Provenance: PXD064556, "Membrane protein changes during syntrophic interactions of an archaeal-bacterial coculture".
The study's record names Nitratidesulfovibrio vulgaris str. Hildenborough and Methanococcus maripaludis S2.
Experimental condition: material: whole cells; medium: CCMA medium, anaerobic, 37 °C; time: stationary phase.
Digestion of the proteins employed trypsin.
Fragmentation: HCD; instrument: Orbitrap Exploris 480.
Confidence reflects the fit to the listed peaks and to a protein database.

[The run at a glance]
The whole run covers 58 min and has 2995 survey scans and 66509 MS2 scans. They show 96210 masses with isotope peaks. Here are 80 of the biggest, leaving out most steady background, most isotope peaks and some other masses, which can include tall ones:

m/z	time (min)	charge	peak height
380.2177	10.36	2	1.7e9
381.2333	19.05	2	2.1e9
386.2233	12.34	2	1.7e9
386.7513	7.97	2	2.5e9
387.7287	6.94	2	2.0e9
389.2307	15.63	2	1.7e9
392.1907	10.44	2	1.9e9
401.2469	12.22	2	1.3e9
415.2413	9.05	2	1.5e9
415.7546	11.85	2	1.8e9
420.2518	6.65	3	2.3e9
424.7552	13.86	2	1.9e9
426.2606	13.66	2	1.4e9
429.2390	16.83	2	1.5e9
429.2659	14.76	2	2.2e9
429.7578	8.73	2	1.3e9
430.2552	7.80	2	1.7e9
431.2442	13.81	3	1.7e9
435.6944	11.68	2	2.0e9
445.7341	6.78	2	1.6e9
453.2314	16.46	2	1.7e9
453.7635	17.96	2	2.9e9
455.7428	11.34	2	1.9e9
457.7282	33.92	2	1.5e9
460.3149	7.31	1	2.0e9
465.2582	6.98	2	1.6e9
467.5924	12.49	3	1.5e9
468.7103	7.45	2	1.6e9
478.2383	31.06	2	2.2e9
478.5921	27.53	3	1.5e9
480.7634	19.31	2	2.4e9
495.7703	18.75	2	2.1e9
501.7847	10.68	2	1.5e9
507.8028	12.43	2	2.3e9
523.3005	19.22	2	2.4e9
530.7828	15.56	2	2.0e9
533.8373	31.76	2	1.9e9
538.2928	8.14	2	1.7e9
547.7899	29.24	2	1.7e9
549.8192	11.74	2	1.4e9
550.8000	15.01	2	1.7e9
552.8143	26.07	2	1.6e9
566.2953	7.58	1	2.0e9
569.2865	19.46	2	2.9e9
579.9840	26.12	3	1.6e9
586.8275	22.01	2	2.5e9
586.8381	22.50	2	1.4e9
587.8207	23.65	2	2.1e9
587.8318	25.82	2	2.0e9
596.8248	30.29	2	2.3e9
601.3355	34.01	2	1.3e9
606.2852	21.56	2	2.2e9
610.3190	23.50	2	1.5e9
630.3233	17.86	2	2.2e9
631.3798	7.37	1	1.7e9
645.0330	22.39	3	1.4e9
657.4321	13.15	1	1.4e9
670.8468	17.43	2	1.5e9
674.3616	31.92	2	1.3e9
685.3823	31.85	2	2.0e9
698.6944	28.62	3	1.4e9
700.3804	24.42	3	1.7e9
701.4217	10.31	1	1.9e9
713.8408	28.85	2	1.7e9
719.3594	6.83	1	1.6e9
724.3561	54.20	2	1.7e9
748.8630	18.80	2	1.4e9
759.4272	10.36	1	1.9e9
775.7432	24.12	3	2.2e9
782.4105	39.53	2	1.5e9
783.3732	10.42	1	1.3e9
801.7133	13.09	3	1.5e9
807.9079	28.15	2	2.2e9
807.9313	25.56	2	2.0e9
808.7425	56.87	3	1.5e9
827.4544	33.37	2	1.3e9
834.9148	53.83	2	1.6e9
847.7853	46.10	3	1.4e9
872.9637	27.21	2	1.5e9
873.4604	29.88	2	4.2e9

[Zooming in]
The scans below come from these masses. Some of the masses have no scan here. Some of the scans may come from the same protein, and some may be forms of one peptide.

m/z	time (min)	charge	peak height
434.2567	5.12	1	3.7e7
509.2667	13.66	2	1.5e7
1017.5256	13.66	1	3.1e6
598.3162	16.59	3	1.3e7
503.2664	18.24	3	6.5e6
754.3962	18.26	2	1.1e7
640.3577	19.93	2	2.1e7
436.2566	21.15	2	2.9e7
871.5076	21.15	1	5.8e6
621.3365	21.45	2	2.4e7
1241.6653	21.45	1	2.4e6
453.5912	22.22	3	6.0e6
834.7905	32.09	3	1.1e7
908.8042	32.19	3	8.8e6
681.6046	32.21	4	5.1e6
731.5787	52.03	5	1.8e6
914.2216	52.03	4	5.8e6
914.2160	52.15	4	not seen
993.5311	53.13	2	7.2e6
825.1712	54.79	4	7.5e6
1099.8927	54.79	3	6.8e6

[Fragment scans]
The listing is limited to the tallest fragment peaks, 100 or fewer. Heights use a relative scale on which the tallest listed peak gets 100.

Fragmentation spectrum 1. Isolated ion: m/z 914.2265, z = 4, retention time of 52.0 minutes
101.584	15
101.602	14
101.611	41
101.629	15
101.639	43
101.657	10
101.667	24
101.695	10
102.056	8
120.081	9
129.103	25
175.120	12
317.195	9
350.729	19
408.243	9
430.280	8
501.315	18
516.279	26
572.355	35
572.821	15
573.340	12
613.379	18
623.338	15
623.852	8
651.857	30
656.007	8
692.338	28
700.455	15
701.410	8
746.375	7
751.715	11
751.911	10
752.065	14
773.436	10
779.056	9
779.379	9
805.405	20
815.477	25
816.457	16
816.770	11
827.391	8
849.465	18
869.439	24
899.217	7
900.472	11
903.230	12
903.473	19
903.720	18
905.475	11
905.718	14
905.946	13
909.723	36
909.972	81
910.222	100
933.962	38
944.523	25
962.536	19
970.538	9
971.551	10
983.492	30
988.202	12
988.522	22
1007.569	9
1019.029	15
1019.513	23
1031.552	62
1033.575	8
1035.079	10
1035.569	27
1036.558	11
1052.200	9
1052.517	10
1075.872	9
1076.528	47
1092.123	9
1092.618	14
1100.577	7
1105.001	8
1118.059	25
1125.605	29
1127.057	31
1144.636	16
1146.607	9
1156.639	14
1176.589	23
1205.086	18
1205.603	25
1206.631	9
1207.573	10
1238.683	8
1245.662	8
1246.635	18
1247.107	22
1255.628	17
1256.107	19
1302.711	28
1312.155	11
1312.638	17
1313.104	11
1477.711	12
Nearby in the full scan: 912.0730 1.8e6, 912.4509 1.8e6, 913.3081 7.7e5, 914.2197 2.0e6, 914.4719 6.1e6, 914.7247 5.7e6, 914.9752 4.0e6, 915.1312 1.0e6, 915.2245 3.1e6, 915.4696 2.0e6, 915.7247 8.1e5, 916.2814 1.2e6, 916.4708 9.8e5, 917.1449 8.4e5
Fragment ions:
  175.12 y1 +R
  317.20 y3 +AA
  430.28 y4 +L
  501.32 y5 +A
  572.36 y6 +A
  700.46 y7 +K
  350.73 y7++
  815.48 y8 +D
  408.24 y8++
  944.52 y9 +E
  1031.55 y10 +S
  516.28 y10++
  1144.64 y11 +L
  572.82 y11++
  623.34 y12++ +T
  1302.71 y13 +G
  651.86 y13++
  751.91 y15++ +TV
  692.34 b6
  1207.57 b11
  805.41 b14++ +RFV
  869.44 b15++ +Q
  933.96 b16++ +E
  983.49 b17++ +V
  1076.53 b19++ +AD
  1127.06 b20++ +T
  1176.59 b21++ +V
  1205.09 b22++ +G
  1255.63 b23++ +T
  1312.16 b24++ +L
  1477.71 b27++ +SED
  1118.06 b20-H2O++
  1247.11 b23-NH3++
  909.72 p-H2O++++
  909.97 p-NH3++++
  102.06 imm(E)
  120.08 imm(F)
  910.22 p-NH3++++ isotope
Sequence: SLRGYDTAEVDRFVQEVADTVGTLSEDKAALAAR - 99%

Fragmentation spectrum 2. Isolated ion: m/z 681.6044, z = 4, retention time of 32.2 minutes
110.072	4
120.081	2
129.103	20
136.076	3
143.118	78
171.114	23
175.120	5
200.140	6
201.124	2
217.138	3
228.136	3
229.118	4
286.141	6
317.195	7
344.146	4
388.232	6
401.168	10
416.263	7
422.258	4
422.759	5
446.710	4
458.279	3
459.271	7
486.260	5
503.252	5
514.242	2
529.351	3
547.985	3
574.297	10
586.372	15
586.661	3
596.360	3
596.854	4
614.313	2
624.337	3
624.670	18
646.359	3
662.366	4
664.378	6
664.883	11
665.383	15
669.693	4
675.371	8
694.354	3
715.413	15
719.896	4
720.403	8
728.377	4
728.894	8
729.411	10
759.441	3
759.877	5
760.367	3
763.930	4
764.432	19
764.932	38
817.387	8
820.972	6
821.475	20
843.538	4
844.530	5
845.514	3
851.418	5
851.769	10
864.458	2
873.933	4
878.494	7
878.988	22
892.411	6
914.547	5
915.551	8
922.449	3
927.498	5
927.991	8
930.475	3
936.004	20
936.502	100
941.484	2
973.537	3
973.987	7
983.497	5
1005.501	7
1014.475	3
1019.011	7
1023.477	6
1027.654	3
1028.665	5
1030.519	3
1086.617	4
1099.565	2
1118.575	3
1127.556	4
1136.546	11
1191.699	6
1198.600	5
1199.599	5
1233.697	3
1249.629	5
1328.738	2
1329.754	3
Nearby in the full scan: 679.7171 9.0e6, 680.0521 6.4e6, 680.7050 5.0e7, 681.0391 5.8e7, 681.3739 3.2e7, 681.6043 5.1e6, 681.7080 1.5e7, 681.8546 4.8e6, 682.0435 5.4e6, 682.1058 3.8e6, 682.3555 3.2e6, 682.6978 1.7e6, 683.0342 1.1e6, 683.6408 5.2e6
Fragment ions:
  175.12 y1 +R
  317.20 y3 +AA
  388.23 y4 +A
  459.27 y5 +A
  574.30 y6 +D
  694.35 y14++
  759.88 y15++ +M
  817.39 y16++ +D
  873.93 y17++ +L
  930.48 y18++ +L
  973.99 y19++ +S
  614.31 y23++++
  851.77 y24+++ +V
  171.11 b2 +AV
  864.46 b8
  983.50 b18++
  1019.01 b19++ +A
  143.12 a2
  110.07 imm(H)
Sequence: AVVEQHLSLLDMSAREDAALDAAAAR - 99%
Another precursor seems to contribute: GIDDLAQHYLAKEGIVAAR, charge 3, m/z 680.71; its peaks: b3 286.14, b4 401.17, y4 416.26, y5 529.35, y6 586.37, y7 715.41, y9 914.55

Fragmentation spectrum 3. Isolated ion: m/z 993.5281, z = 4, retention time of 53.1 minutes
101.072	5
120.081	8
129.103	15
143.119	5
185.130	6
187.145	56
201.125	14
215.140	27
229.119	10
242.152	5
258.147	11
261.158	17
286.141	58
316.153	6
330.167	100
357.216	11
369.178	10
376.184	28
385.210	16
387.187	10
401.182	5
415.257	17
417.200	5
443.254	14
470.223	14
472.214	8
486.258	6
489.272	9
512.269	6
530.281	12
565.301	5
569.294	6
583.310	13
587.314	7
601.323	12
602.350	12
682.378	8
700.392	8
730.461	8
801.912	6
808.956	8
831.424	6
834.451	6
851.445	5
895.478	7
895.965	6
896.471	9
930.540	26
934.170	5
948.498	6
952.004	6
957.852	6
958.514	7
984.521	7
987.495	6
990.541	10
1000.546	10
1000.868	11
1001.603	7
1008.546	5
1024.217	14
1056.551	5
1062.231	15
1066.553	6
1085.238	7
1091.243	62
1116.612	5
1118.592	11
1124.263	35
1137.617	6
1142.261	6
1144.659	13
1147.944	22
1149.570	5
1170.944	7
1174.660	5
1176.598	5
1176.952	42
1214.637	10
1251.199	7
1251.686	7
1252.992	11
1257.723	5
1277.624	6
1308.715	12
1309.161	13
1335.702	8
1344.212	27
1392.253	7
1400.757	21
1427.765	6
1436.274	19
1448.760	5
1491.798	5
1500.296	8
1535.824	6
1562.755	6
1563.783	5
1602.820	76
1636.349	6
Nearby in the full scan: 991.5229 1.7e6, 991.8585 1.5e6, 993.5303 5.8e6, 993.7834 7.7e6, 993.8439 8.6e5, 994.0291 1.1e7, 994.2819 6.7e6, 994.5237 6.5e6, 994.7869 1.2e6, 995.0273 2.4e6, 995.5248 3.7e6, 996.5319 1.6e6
Fragment ions: no assignments
Sequence: none found

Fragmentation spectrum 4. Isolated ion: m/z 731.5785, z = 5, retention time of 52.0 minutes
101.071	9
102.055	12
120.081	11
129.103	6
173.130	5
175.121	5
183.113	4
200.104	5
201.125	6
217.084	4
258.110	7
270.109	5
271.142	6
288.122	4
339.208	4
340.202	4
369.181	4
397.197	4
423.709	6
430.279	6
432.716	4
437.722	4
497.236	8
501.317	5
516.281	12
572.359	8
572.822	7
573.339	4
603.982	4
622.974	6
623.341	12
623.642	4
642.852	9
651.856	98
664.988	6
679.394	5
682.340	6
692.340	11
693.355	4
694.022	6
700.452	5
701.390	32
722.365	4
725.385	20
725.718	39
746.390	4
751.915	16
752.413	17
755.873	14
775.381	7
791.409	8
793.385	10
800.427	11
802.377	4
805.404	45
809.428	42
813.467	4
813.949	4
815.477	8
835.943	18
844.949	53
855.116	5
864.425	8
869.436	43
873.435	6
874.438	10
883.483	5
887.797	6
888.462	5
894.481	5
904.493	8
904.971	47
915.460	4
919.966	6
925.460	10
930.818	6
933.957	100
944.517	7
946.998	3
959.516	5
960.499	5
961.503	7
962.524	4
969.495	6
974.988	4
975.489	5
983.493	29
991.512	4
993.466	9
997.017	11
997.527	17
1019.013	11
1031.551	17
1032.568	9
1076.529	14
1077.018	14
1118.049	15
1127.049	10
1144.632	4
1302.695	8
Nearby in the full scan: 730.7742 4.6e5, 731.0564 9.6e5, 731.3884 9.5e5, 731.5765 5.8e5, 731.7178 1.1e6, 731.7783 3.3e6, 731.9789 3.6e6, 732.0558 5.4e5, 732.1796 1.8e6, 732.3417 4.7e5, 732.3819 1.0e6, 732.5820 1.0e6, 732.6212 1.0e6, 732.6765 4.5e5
The same neutral mass as scan 1, at another charge and at about the same time. The peaks in common include scan 1's y10, y10++, y11, y11++, y12++, y13, y13++ and y15++.
Fragment ions:
  175.12 y1 +R
  430.28 y4 +LAA
  501.32 y5 +A
  572.36 y6 +A
  700.45 y7 +K
  815.48 y8 +D
  944.52 y9 +E
  1031.55 y10 +S
  516.28 y10++
  1144.63 y11 +L
  572.82 y11++
  623.34 y12++ +T
  1302.70 y13 +G
  651.86 y13++
  701.39 y14++ +V
  751.92 y15++ +T
  809.43 y16++ +D
  844.95 y17++ +A
  894.48 y18++ +V
  887.80 y25+++
  930.82 y26+++ +E
  201.13 b2 +SL
  692.34 b6
  793.39 b7 +T
  397.20 b7++
  864.43 b8 +A
  432.72 b8++
  993.47 b9 +E
  497.24 b9++
  682.34 b12++ +VDR
  755.87 b13++ +F
  805.40 b14++ +V
  869.44 b15++ +Q
  933.96 b16++ +E
  622.97 b16+++
  983.49 b17++ +V
  1019.01 b18++ +A
  1076.53 b19++ +D
  1127.05 b20++ +T
  642.85 y13-H2O++
  800.43 y16-H2O++
  835.94 y17-H2O++
  183.11 b2-H2O
  340.20 b3-NH3
  775.38 b7-H2O
  423.71 b8-H2O++
  974.99 b17-NH3++
  1118.05 b20-H2O++
  173.13 a2
  217.08 DT internal
  258.11 QE internal
  270.11 DTA-H2O internal
  288.12 DTA internal
  101.07 imm(Q)
  102.06 imm(E)
  120.08 imm(F)
  752.41 y15++ isotope
  975.49 b17-NH3++ isotope
Sequence: SLRGYDTAEVDRFVQEVADTVGTLSEDKAALAAR - 99%

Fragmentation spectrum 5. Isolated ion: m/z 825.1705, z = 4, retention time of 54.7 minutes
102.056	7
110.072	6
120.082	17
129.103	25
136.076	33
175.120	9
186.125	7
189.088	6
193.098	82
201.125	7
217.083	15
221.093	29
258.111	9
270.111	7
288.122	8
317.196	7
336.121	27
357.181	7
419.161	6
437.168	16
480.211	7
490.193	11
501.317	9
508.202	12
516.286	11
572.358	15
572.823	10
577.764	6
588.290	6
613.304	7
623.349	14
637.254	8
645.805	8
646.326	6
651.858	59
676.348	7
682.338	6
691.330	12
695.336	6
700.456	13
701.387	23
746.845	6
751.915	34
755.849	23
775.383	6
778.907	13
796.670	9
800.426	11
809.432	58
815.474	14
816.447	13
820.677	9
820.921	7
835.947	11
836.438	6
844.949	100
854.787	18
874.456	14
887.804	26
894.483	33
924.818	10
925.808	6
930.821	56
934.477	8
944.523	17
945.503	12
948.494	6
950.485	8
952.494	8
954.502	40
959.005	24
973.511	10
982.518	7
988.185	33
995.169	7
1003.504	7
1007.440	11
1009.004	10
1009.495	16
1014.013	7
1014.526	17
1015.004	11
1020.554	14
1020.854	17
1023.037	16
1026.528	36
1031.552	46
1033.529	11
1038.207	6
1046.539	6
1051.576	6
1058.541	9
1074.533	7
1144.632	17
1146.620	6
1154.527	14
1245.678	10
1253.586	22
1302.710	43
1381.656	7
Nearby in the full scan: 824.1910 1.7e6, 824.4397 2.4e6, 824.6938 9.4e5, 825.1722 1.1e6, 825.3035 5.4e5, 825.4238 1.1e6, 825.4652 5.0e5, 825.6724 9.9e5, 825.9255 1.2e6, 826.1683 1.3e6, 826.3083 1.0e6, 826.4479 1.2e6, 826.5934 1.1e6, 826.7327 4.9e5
Against scan 4, this peptide measures about 356.20 Da lighter. The peaks in common include that scan's y13++, y14++, y15++, y16++, y17++, y18++, y25+++ and y26+++. Shifted by that mass, divided by the ion's charge: scan 4's b9 to 637.25 (b6 here), b13++ to 577.76 (b10++ here), b15++ to 691.33 (b12++ here), b16++ to 755.85 (b13++ here).
Fragment ions:
  175.12 y1 +R
  317.20 y3 +AA
  501.32 y5 +AL
  572.36 y6 +A
  700.46 y7 +K
  815.47 y8 +D
  944.52 y9 +E
  1031.55 y10 +S
  516.29 y10++
  1144.63 y11 +L
  572.82 y11++
  1245.68 y12 +T
  623.35 y12++
  1302.71 y13 +G
  651.86 y13++
  701.39 y14++ +V
  751.92 y15++ +T
  809.43 y16++ +D
  844.95 y17++ +A
  894.48 y18++ +V
  959.01 y19++ +E
  1023.04 y20++ +Q
  816.45 y23+++ +RFV
  854.79 y24+++ +D
  887.80 y25+++ +V
  930.82 y26+++ +E
  954.50 y27+++ +A
  988.19 y28+++ +T
  1026.53 y29+++ +D
  221.09 b2 +GY
  336.12 b3 +D
  437.17 b4 +T
  508.20 b5 +A
  637.25 b6 +E
  1007.44 b9 +VDR
  1154.53 b10 +F
  577.76 b10++
  1253.59 b11 +V
  1381.66 b12 +Q
  691.33 b12++
  755.85 b13++ +E
  1014.53 y10-NH3
  800.43 y16-H2O++
  835.95 y17-H2O++
  836.44 y17-NH3++
  950.49 y19-NH3++
  419.16 b4-H2O
  490.19 b5-H2O
  746.85 b13-H2O++
  193.10 a2
  480.21 a5
  820.68 p-H2O++++
  820.92 p-NH3++++
  189.09 DT-CO internal
  201.13 TV internal
  217.08 DT internal
  258.11 QE internal
  270.11 DTA-H2O internal
  288.12 DTA internal
  357.18 VQE internal
  102.06 imm(E)
  120.08 imm(F)
  136.08 imm(Y)
Sequence: GYDTAEVDRFVQEVADTVGTLSEDKAALAAR - 99%

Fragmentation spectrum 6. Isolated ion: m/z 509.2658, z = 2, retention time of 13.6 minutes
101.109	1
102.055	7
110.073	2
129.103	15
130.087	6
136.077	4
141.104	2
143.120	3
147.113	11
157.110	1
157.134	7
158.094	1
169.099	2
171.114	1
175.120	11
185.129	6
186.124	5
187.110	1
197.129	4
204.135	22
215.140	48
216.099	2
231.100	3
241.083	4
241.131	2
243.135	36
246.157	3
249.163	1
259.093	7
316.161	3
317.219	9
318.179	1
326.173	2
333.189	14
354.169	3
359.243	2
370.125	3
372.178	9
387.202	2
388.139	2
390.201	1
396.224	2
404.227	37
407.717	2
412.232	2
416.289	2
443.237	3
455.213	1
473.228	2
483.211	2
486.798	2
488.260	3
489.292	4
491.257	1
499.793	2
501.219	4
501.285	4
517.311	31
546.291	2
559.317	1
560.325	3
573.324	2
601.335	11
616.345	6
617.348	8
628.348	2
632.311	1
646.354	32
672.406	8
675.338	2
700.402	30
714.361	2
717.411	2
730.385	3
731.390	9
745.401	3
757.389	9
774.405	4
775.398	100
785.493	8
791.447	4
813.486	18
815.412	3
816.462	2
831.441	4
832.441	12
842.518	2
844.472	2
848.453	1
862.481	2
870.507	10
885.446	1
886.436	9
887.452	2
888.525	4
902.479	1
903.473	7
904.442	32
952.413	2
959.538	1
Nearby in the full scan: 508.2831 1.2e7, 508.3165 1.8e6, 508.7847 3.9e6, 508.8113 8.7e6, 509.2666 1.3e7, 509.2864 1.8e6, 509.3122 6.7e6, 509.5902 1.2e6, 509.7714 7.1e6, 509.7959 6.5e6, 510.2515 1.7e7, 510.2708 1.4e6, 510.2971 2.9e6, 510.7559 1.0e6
Fragment ions:
  175.12 y1 +R
  246.16 y2 +A
  333.19 y3 +S
  404.23 y4 +A
  517.31 y5 +I
  646.35 y6 +E
  775.40 y7 +E
  904.44 y8 +E
  243.14 b2 +LE
  372.18 b3 +E
  501.22 b4 +E
  157.11 y1-H2O
  158.09 y1-NH3
  316.16 y3-NH3
  387.20 y4-NH3
  628.35 y6-H2O
  757.39 y7-H2O
  886.44 y8-H2O
  354.17 b3-H2O
  483.21 b4-H2O
  215.14 a2
  473.23 a4
  231.10 EE-CO internal
  241.08 EE-H2O internal
  259.09 EE internal
  370.13 EEE-H2O internal
  388.14 EEE internal
  102.06 imm(E)
Sequence: LEEEIASAR - 99%
Another precursor seems to contribute: LATNGAEALR, charge 2, m/z 508.28; its peaks: b2 185.13, y3 359.24, y6 616.35, y7 730.39, y9 902.48

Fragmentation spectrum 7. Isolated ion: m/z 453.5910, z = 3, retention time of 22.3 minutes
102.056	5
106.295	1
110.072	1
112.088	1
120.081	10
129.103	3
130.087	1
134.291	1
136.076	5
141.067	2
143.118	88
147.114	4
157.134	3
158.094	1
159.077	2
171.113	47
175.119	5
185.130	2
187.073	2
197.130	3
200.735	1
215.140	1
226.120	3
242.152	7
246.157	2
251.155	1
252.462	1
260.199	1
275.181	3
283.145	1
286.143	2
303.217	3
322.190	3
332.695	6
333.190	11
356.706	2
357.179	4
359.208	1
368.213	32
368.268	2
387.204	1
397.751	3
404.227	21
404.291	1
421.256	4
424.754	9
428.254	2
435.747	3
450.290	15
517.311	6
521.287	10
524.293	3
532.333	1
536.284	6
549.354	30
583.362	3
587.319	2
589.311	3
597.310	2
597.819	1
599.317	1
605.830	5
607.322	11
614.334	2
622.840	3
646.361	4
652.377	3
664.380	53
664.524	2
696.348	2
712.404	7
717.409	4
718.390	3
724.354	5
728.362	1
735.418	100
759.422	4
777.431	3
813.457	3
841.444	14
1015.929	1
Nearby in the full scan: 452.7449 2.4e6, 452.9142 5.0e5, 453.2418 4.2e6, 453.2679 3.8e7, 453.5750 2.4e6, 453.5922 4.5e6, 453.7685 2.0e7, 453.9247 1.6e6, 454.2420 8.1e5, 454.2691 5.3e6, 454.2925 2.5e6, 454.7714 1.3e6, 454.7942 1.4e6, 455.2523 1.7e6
Fragment ions:
  175.12 y1 +R
  246.16 y2 +A
  333.19 y3 +S
  404.23 y4 +A
  517.31 y5 +I
  646.36 y6 +E
  587.32 y10++
  622.84 y11++ +A
  185.13 b2 +LA
  583.36 b5 +RLE
  712.40 b6 +E
  356.71 b6++
  841.44 b7 +E
  158.09 y1-NH3
  387.20 y4-NH3
  614.33 y11-NH3++
  157.13 a2
  813.46 a7
  102.06 imm(E)
  112.09 imm(R-NH3)
Sequence: LARLEEEIASAR isolated at M+1 - 90%

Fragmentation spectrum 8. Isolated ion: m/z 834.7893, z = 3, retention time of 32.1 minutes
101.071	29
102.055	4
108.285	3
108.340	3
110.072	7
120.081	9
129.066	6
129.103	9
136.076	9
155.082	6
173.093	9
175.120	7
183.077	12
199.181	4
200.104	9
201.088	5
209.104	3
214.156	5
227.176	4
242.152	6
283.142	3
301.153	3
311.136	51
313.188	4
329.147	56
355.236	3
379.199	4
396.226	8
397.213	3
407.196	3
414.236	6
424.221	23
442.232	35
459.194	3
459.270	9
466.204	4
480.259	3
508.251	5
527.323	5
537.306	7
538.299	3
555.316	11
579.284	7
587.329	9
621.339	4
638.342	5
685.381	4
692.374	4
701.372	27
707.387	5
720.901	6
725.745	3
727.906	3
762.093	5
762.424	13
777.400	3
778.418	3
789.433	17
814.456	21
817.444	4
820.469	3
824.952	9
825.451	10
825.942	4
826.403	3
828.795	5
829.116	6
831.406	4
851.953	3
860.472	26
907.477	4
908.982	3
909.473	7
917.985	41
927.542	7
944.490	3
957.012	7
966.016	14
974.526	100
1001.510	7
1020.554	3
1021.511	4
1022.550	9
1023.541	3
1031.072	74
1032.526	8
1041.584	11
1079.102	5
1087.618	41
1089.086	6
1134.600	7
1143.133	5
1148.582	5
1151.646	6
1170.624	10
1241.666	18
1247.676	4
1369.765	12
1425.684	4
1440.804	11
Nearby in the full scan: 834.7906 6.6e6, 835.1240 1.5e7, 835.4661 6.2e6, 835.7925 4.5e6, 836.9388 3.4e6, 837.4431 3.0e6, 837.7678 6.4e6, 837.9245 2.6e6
Fragment ions:
  175.12 y1 +R
  459.27 y4 +GNL
  587.33 y5 +Q
  701.37 y6 +N
  814.46 y7 +L
  927.54 y8 +L
  1041.58 y9 +N
  1170.62 y10 +E
  1241.67 y11 +A
  621.34 y11++
  1369.77 y12 +K
  685.38 y12++
  1440.80 y13 +A
  720.90 y13++
  789.43 y14++ +H
  824.95 y15++ +A
  860.47 y16++ +A
  917.99 y17++ +D
  974.53 y18++ +I
  1031.07 y19++ +I
  1087.62 y20++ +L
  1151.65 y21++ +Q
  201.09 b2 +EA
  329.15 b3 +Q
  442.23 b4 +L
  555.32 b5 +I
  1022.55 b19++
  851.95 y16-NH3++
  908.98 y17-H2O++
  909.47 y17-NH3++
  966.02 y18-NH3++
  1079.10 y20-NH3++
  1143.13 y21-NH3++
  183.08 b2-H2O
  311.14 b3-H2O
  424.22 b4-H2O
  537.31 b5-H2O
  102.06 a1
  173.09 a2
  301.15 a3
  414.24 a4
  527.32 a5
  829.12 p-NH3+++
  199.18 LI-CO internal
  200.10 AQ internal
  209.10 AH internal
  214.16 QL-CO internal
  227.18 LI internal
  242.15 QL internal
  313.19 AQL internal
  355.24 QLI internal
  101.07 imm(Q)
  110.07 imm(H)
  825.45 y15++ isotope
Sequence: EAQLIIDAAHAKAENLLNQGNLR - 99%

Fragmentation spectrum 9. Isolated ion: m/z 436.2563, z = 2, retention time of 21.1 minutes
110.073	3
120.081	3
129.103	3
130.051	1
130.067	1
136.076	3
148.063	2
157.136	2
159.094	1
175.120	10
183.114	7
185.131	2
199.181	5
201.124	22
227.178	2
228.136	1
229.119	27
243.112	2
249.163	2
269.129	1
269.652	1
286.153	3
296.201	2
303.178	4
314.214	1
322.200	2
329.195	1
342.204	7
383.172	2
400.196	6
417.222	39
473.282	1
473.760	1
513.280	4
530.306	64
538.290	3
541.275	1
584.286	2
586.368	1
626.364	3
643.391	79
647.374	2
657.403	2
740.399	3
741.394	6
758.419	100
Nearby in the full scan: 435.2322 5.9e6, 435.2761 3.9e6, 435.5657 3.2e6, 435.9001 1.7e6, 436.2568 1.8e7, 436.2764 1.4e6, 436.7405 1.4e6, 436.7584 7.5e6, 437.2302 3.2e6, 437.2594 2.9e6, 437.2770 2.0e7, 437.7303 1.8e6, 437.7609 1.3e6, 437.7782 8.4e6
Fragment ions:
  175.12 y1 +R
  303.18 y2 +Q
  417.22 y3 +N
  530.31 y4 +L
  643.39 y5 +I
  322.20 y5++
  758.42 y6 +D
  229.12 b2 +ID
  342.20 b3 +I
  286.15 y2-NH3
  400.20 y3-NH3
  513.28 y4-NH3
  626.36 y5-NH3
  741.39 y6-NH3
  201.12 a2
  199.18 IL-CO internal
  227.18 IL internal
  228.14 LN internal
  243.11 NQ internal
Sequence: IDILNQR - 99%

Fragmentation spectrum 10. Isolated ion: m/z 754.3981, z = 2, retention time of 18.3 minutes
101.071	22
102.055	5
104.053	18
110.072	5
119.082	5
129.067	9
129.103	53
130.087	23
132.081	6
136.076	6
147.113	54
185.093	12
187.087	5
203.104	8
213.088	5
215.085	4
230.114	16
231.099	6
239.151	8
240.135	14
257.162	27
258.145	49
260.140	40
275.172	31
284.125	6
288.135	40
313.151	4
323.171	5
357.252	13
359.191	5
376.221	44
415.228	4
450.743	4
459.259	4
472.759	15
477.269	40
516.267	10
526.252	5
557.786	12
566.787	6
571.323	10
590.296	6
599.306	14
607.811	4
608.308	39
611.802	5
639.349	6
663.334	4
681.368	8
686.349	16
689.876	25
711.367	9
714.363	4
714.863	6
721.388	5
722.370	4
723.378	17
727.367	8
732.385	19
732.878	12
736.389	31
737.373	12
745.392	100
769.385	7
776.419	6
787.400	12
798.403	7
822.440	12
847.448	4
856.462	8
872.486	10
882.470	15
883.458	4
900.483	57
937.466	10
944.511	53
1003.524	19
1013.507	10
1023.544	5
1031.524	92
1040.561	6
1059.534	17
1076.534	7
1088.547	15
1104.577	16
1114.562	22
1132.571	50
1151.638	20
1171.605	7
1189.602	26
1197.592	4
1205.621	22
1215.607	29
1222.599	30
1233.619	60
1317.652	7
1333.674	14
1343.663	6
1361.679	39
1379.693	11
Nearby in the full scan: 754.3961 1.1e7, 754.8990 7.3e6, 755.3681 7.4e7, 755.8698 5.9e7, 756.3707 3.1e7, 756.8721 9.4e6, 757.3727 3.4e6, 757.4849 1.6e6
Fragment ions:
  147.11 y1 +K
  275.17 y2 +Q
  376.22 y3 +T
  477.27 y4 +T
  608.31 y5 +M
  721.39 y6 +L
  822.44 y7 +T
  937.47 y8 +D
  639.35 y11++ +ALR
  689.88 y12++ +T
  231.10 b2 +ET
  571.32 b5 +ALR
  686.35 b6 +D
  787.40 b7 +T
  900.48 b8 +L
  450.74 b8++
  1031.52 b9 +M
  516.27 b9++
  1132.57 b10 +T
  566.79 b10++
  1233.62 b11 +T
  1361.68 b12 +Q
  129.10 y1-H2O
  130.09 y1-NH3
  257.16 y2-H2O
  258.15 y2-NH3
  359.19 y3-NH3
  459.26 y4-H2O
  590.30 y5-H2O
  681.37 y12-NH3++
  213.09 b2-H2O
  284.13 b3-H2O
  769.39 b7-H2O
  882.47 b8-H2O
  883.46 b8-NH3
  1013.51 b9-H2O
  1114.56 b10-H2O
  557.79 b10-H2O++
  1215.61 b11-H2O
  1343.66 b12-H2O
  102.06 a1
  203.10 a2
  872.49 a8
  1003.52 a9
  1104.58 a10
  1205.62 a11
  745.39 p-H2O++
  230.11 TQ internal
  101.07 imm(Q)
  104.05 imm(M)
Sequence: ETALRDTLMTTQK - 99%
Another precursor seems to contribute: TWYDPATEKEAAK, charge 2, m/z 755.37; its peaks: b2 288.14, y7 776.42, y9 944.51, y10 1059.53, y11 1222.60

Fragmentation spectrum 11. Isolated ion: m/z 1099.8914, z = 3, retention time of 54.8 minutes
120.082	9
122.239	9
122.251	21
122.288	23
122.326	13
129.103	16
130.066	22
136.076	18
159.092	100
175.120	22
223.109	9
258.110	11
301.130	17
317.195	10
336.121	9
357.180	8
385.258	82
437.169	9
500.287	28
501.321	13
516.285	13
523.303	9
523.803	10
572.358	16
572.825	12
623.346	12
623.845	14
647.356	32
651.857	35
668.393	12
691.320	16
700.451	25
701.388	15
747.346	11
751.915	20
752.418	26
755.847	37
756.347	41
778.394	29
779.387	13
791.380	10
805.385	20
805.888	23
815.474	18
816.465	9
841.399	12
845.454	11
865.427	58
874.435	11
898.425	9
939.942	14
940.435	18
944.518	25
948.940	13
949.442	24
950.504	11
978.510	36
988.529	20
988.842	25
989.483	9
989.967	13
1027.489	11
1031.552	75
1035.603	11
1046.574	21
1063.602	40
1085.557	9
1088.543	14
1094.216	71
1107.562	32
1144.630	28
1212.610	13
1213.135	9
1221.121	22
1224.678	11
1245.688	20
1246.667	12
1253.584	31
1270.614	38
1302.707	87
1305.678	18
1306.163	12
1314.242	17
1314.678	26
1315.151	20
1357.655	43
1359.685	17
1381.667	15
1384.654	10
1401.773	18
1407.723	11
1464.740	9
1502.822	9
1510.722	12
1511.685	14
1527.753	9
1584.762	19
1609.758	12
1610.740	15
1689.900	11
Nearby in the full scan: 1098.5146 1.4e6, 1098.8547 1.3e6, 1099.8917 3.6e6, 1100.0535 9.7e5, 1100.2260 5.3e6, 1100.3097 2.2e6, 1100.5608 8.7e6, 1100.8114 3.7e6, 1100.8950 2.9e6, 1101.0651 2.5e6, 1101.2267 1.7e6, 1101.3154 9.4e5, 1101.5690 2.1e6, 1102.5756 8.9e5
Same neutral mass as scan 5, in a different charge state and at about the same time. The peaks in common include that scan's y11, y11++, y12, y12++, y13, y13++, y14++ and y15++.
Fragment ions:
  175.12 y1 +R
  317.20 y3 +AA
  501.32 y5 +AL
  572.36 y6 +A
  700.45 y7 +K
  815.47 y8 +D
  944.52 y9 +E
  1031.55 y10 +S
  516.29 y10++
  1144.63 y11 +L
  572.83 y11++
  1245.69 y12 +T
  623.35 y12++
  1302.71 y13 +G
  651.86 y13++
  1401.77 y14 +V
  701.39 y14++
  1502.82 y15 +T
  751.92 y15++
  336.12 b3 +GYD
  437.17 b4 +T
  1253.58 b11
  691.32 b12++ +Q
  755.85 b13++ +E
  1609.76 b14 +V
  805.39 b14++
  898.43 b16++ +AD
  948.94 b17++ +T
  939.94 b17-H2O++
  940.44 b17-NH3++
  989.97 b18-NH3++
  1094.22 p-NH3+++
  357.18 VQE internal
  120.08 imm(F)
  136.08 imm(Y)
  623.85 y12++ isotope
  752.42 y15++ isotope
  756.35 b13++ isotope
  805.89 b14++ isotope
  949.44 b17++ isotope
Sequence: GYDTAEVDRFVQEVADTVGTLSEDKAALAAR - 99%

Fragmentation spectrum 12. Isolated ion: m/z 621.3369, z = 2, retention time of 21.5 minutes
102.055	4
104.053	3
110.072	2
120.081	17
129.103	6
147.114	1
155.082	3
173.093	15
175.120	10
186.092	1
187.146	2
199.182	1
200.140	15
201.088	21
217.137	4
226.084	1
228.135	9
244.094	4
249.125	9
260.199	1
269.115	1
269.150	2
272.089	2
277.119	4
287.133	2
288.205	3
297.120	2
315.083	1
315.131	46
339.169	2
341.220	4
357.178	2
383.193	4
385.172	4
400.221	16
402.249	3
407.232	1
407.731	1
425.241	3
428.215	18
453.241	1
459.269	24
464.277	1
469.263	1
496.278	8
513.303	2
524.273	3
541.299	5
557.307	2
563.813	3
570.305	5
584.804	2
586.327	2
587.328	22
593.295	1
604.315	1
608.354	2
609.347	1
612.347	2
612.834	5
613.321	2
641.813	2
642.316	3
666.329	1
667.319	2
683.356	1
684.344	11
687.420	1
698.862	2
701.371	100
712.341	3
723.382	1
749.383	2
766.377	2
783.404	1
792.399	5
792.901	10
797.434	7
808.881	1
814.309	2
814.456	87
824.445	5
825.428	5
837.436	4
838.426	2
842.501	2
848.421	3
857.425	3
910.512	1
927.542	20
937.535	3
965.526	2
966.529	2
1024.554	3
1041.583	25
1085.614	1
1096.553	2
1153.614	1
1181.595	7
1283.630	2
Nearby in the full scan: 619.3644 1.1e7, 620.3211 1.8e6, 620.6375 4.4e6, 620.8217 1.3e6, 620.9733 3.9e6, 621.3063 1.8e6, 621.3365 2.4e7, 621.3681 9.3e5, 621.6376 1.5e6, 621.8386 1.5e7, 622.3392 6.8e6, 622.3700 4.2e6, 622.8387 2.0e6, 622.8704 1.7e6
Compared with scan 8, the neutral mass is about 1260.69 Da lighter. Recurring here: scan 8's y1, y4, y5, y6, y7, y8 and y9.
Fragment ions:
  175.12 y1 +R
  288.21 y2 +L
  402.25 y3 +N
  459.27 y4 +G
  587.33 y5 +Q
  701.37 y6 +N
  814.46 y7 +L
  407.73 y7++
  927.54 y8 +L
  464.28 y8++
  1041.58 y9 +N
  201.09 b2 +AE
  315.13 b3 +N
  428.22 b4 +L
  541.30 b5 +L
  783.40 b7 +NQ
  570.31 y5-NH3
  684.34 y6-NH3
  797.43 y7-NH3
  910.51 y8-NH3
  1024.55 y9-NH3
  297.12 b3-H2O
  524.27 b5-NH3
  766.38 b7-NH3
  173.09 a2
  287.13 a3
  400.22 a4
  513.30 a5
  200.14 NL-CO internal
  226.08 EN-H2O internal
  228.14 NL internal
  244.09 EN internal
  339.17 ENL-H2O internal
  341.22 NLL internal
  357.18 ENL internal
  102.06 imm(E)
Sequence: AENLLNQGNLR - 99%

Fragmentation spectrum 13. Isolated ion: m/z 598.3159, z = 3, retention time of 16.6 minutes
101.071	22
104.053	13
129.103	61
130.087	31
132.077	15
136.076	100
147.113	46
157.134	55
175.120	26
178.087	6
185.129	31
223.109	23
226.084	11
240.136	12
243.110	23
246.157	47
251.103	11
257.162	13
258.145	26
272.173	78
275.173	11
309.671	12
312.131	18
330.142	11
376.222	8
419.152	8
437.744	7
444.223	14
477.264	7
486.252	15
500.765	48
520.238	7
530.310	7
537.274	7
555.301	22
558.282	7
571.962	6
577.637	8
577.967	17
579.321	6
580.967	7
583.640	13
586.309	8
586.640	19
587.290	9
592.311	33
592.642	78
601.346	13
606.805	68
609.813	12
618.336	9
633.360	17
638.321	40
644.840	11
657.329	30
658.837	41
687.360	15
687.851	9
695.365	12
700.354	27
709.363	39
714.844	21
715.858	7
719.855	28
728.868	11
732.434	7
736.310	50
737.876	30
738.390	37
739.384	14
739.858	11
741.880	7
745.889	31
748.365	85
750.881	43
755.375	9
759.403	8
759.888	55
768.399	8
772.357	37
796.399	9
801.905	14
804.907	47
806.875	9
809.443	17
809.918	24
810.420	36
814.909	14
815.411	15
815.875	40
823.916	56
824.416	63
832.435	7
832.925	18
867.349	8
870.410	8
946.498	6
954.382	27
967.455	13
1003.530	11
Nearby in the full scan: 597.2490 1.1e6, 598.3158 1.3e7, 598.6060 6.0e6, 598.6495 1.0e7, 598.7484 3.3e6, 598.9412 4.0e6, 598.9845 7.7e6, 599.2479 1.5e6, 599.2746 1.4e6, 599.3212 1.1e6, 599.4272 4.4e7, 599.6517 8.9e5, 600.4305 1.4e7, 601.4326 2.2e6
Against scan 10, the neutral mass is about 285.14 Da heavier. Recurring here: that scan's y1, y2, y3 and y4. Moved by the same mass, divided by the ion's charge: that scan's b9++ to 658.84 (b11++ here), b10++ to 709.36 (b12++ here).
Fragment ions:
  147.11 y1 +K
  275.17 y2 +Q
  376.22 y3 +T
  477.26 y4 +T
  555.30 y14+++
  486.25 b8++
  658.84 b11++ +TLM
  709.36 b12++ +T
  759.89 b13++ +T
  823.92 b14++ +Q
  129.10 y1-H2O
  130.09 y1-NH3
  257.16 y2-H2O
  258.15 y2-NH3
  745.89 y13-NH3++
  750.88 b13-H2O++
  814.91 b14-H2O++
  815.41 b14-NH3++
  592.31 p-H2O+++
  592.64 p-NH3+++
  101.07 imm(Q)
  104.05 imm(M)
  824.42 b14++ isotope
Sequence: ERETALRDTLMTTQK - 99%

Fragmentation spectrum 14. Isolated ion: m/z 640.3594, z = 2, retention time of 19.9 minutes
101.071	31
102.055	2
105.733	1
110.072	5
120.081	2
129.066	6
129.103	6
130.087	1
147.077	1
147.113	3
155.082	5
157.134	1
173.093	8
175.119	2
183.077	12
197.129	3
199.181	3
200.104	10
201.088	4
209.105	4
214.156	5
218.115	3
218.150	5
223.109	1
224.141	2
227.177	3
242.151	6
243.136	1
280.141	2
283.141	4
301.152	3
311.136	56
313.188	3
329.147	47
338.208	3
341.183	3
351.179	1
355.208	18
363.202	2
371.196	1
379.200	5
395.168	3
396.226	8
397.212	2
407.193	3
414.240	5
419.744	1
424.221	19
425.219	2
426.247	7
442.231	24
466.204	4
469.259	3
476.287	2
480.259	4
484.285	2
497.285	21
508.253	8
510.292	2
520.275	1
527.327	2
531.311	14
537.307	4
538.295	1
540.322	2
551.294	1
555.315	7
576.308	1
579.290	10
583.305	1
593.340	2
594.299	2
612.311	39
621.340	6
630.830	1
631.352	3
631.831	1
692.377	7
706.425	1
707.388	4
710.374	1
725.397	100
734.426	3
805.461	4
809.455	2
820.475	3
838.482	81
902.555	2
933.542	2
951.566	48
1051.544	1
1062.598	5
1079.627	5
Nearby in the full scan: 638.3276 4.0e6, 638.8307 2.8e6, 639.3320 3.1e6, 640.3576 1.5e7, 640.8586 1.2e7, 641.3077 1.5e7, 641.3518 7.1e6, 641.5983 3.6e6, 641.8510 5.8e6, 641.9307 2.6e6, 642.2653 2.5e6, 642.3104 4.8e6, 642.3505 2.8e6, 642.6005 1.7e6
Relative to scan 8, the neutral mass is about 1222.64 Da lighter. Shared peaks include scan 8's b2, b3, b4 and b5. Shifted by that mass, divided by the ion's charge: that scan's y18++ to 363.20 (y7++ here), y19++ to 419.74 (y8++ here), y20++ to 476.29 (y9++ here).
Fragment ions:
  147.11 y1 +K
  218.15 y2 +A
  355.21 y3 +H
  426.25 y4 +A
  497.29 y5 +A
  612.31 y6 +D
  725.40 y7 +I
  363.20 y7++
  838.48 y8 +I
  419.74 y8++
  951.57 y9 +L
  476.29 y9++
  1079.63 y10 +Q
  201.09 b2 +EA
  329.15 b3 +Q
  442.23 b4 +L
  555.32 b5 +I
  129.10 y1-H2O
  130.09 y1-NH3
  480.26 y5-NH3
  594.30 y6-H2O
  707.39 y7-H2O
  820.48 y8-H2O
  1062.60 y10-NH3
  531.31 y10-H2O++
  183.08 b2-H2O
  311.14 b3-H2O
  424.22 b4-H2O
  537.31 b5-H2O
  538.30 b5-NH3
  102.06 a1
  173.09 a2
  301.15 a3
  414.24 a4
  631.35 p-H2O++
  199.18 LI-CO internal
  200.10 AQ internal
  209.11 AH internal
  214.16 QL-CO internal
  227.18 LI internal
  242.15 QL internal
  280.14 AAH internal
  313.19 AQL internal
  351.18 AAHA internal
  371.20 IDAA internal
  395.17 DAAH internal
  101.07 imm(Q)
  110.07 imm(H)
Sequence: EAQLIIDAAHAK - 99%

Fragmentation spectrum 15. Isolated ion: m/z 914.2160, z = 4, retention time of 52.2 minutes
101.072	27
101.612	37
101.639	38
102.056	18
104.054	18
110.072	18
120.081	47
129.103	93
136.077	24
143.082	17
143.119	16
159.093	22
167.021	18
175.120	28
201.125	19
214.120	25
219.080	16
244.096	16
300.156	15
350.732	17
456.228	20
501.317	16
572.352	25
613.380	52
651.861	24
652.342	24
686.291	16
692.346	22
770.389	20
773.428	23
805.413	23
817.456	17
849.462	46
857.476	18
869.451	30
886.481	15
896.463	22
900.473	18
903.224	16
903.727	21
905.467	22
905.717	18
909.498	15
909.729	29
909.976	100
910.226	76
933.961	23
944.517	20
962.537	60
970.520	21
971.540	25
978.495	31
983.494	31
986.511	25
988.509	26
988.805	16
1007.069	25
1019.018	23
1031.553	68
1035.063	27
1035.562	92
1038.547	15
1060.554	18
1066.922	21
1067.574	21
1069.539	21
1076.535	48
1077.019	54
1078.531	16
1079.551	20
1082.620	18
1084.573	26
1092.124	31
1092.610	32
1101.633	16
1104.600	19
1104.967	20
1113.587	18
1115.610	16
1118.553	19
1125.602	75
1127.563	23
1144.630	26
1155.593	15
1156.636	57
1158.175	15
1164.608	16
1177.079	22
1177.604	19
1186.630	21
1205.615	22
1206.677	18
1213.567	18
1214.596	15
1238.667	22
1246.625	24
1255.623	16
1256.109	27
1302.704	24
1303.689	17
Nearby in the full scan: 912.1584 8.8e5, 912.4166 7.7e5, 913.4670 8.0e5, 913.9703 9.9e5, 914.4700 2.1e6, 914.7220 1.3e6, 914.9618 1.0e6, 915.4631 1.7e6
The same neutral mass as scan 4, at another charge and at about the same time. The peaks in common include scan 4's y1, y5, y6, y9, y10, y11, y13 and y13++.
Fragment ions:
  175.12 y1 +R
  501.32 y5
  572.35 y6 +A
  350.73 y7++ +K
  944.52 y9 +ED
  1031.55 y10 +S
  1144.63 y11 +L
  1302.70 y13 +GT
  651.86 y13++
  201.13 b2 +SL
  692.35 b6
  805.41 b14++
  869.45 b15++ +Q
  933.96 b16++ +E
  983.49 b17++ +V
  1019.02 b18++ +A
  1076.54 b19++ +D
  1255.62 b23++
  1118.55 b20-NH3++
  1246.63 b23-H2O++
  909.73 p-H2O++++
  909.98 p-NH3++++
  300.16 AEV internal
  101.07 imm(Q)
  102.06 imm(E)
  120.08 imm(F)
  136.08 imm(Y)
  910.23 p-NH3++++ isotope
Sequence: SLRGYDTAEVDRFVQEVADTVGTLSEDKAALAAR - 90%

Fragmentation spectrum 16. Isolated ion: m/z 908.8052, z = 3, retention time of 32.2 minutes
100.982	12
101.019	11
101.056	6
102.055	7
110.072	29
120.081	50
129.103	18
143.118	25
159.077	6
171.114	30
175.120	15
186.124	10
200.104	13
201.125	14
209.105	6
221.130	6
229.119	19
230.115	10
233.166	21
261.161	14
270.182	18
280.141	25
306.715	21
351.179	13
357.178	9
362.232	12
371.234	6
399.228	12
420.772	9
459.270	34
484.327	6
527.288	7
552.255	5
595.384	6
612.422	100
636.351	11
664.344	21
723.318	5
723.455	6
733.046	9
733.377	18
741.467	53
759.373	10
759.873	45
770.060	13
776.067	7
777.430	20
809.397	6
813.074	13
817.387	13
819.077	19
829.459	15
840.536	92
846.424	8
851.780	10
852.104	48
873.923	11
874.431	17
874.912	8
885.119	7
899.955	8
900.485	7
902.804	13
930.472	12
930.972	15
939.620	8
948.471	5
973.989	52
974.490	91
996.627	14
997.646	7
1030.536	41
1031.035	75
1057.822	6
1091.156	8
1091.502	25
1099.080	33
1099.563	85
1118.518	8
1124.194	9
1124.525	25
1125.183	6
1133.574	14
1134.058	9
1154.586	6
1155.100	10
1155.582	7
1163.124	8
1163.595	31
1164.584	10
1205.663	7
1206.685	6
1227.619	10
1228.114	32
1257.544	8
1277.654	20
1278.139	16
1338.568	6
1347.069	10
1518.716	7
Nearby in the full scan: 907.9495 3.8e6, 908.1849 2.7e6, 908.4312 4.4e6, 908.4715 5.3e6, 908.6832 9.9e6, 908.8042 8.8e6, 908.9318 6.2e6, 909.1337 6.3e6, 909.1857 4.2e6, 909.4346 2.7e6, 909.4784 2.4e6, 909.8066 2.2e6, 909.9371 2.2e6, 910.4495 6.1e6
Fragment ions:
  175.12 y1 +R
  459.27 y5
  829.46 y9
  759.87 y15++
  817.39 y16++ +D
  873.92 y17++ +L
  930.47 y18++ +L
  973.99 y19++ +S
  1030.54 y20++ +L
  1227.62 y23++ +EQH
  171.11 b2 +AV
  270.18 b3 +V
  399.23 b4 +E
  527.29 b5 +Q
  664.34 b6 +H
  777.43 b7 +L
  1205.66 b11
  1154.59 y22-NH3++
  974.49 b18-H2O++
  143.12 a2
  371.23 a4
  636.35 a6
  357.18 VEQ internal
  102.06 imm(E)
  110.07 imm(H)
  874.43 y17++ isotope
  930.97 y18++ isotope
  1031.04 y20++ isotope
  1228.11 y23++ isotope
Sequence: AVVEQHLSLLDMSAREDAALDAAAAR isolated at M+1 - 99%

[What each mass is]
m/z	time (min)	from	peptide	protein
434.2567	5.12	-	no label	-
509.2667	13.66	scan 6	LEEEIASAR	divIVA
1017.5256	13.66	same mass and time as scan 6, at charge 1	LEEEIASAR	divIVA
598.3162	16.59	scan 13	ERETALRDTLMTTQK	divIVA
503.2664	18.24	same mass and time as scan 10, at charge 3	ETALRDTLMTTQK	divIVA
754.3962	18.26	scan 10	ETALRDTLMTTQK	divIVA
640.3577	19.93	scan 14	EAQLIIDAAHAK	divIVA
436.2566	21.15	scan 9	IDILNQR	divIVA
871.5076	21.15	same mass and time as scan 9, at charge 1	IDILNQR	divIVA
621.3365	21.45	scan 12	AENLLNQGNLR	divIVA
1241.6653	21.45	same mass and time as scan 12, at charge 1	AENLLNQGNLR	divIVA
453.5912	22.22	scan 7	LARLEEEIASAR isolated at M+1	divIVA
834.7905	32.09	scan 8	EAQLIIDAAHAKAENLLNQGNLR	divIVA
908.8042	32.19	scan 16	AVVEQHLSLLDMSAREDAALDAAAAR isolated at M+1	divIVA
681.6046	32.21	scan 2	AVVEQHLSLLDMSAREDAALDAAAAR	divIVA
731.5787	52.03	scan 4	SLRGYDTAEVDRFVQEVADTVGTLSEDKAALAAR	divIVA
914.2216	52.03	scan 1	SLRGYDTAEVDRFVQEVADTVGTLSEDKAALAAR	divIVA
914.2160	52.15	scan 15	SLRGYDTAEVDRFVQEVADTVGTLSEDKAALAAR	divIVA
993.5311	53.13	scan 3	no label	-
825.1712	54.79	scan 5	GYDTAEVDRFVQEVADTVGTLSEDKAALAAR	divIVA
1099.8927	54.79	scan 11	GYDTAEVDRFVQEVADTVGTLSEDKAALAAR	divIVA

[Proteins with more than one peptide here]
- Scans 1, 2, 4, 5, 6, 7, 8, 9, 10, 11, 12, 13, 14, 15 and 16: 11 peptides of Cell division initiation protein DivIVA (divIVA, Q72CB0, Nitratidesulfovibrio vulgaris). These scans cover residues 6-12, 16-49, 62-76, 88-122 and 134-159 of its 169 residues.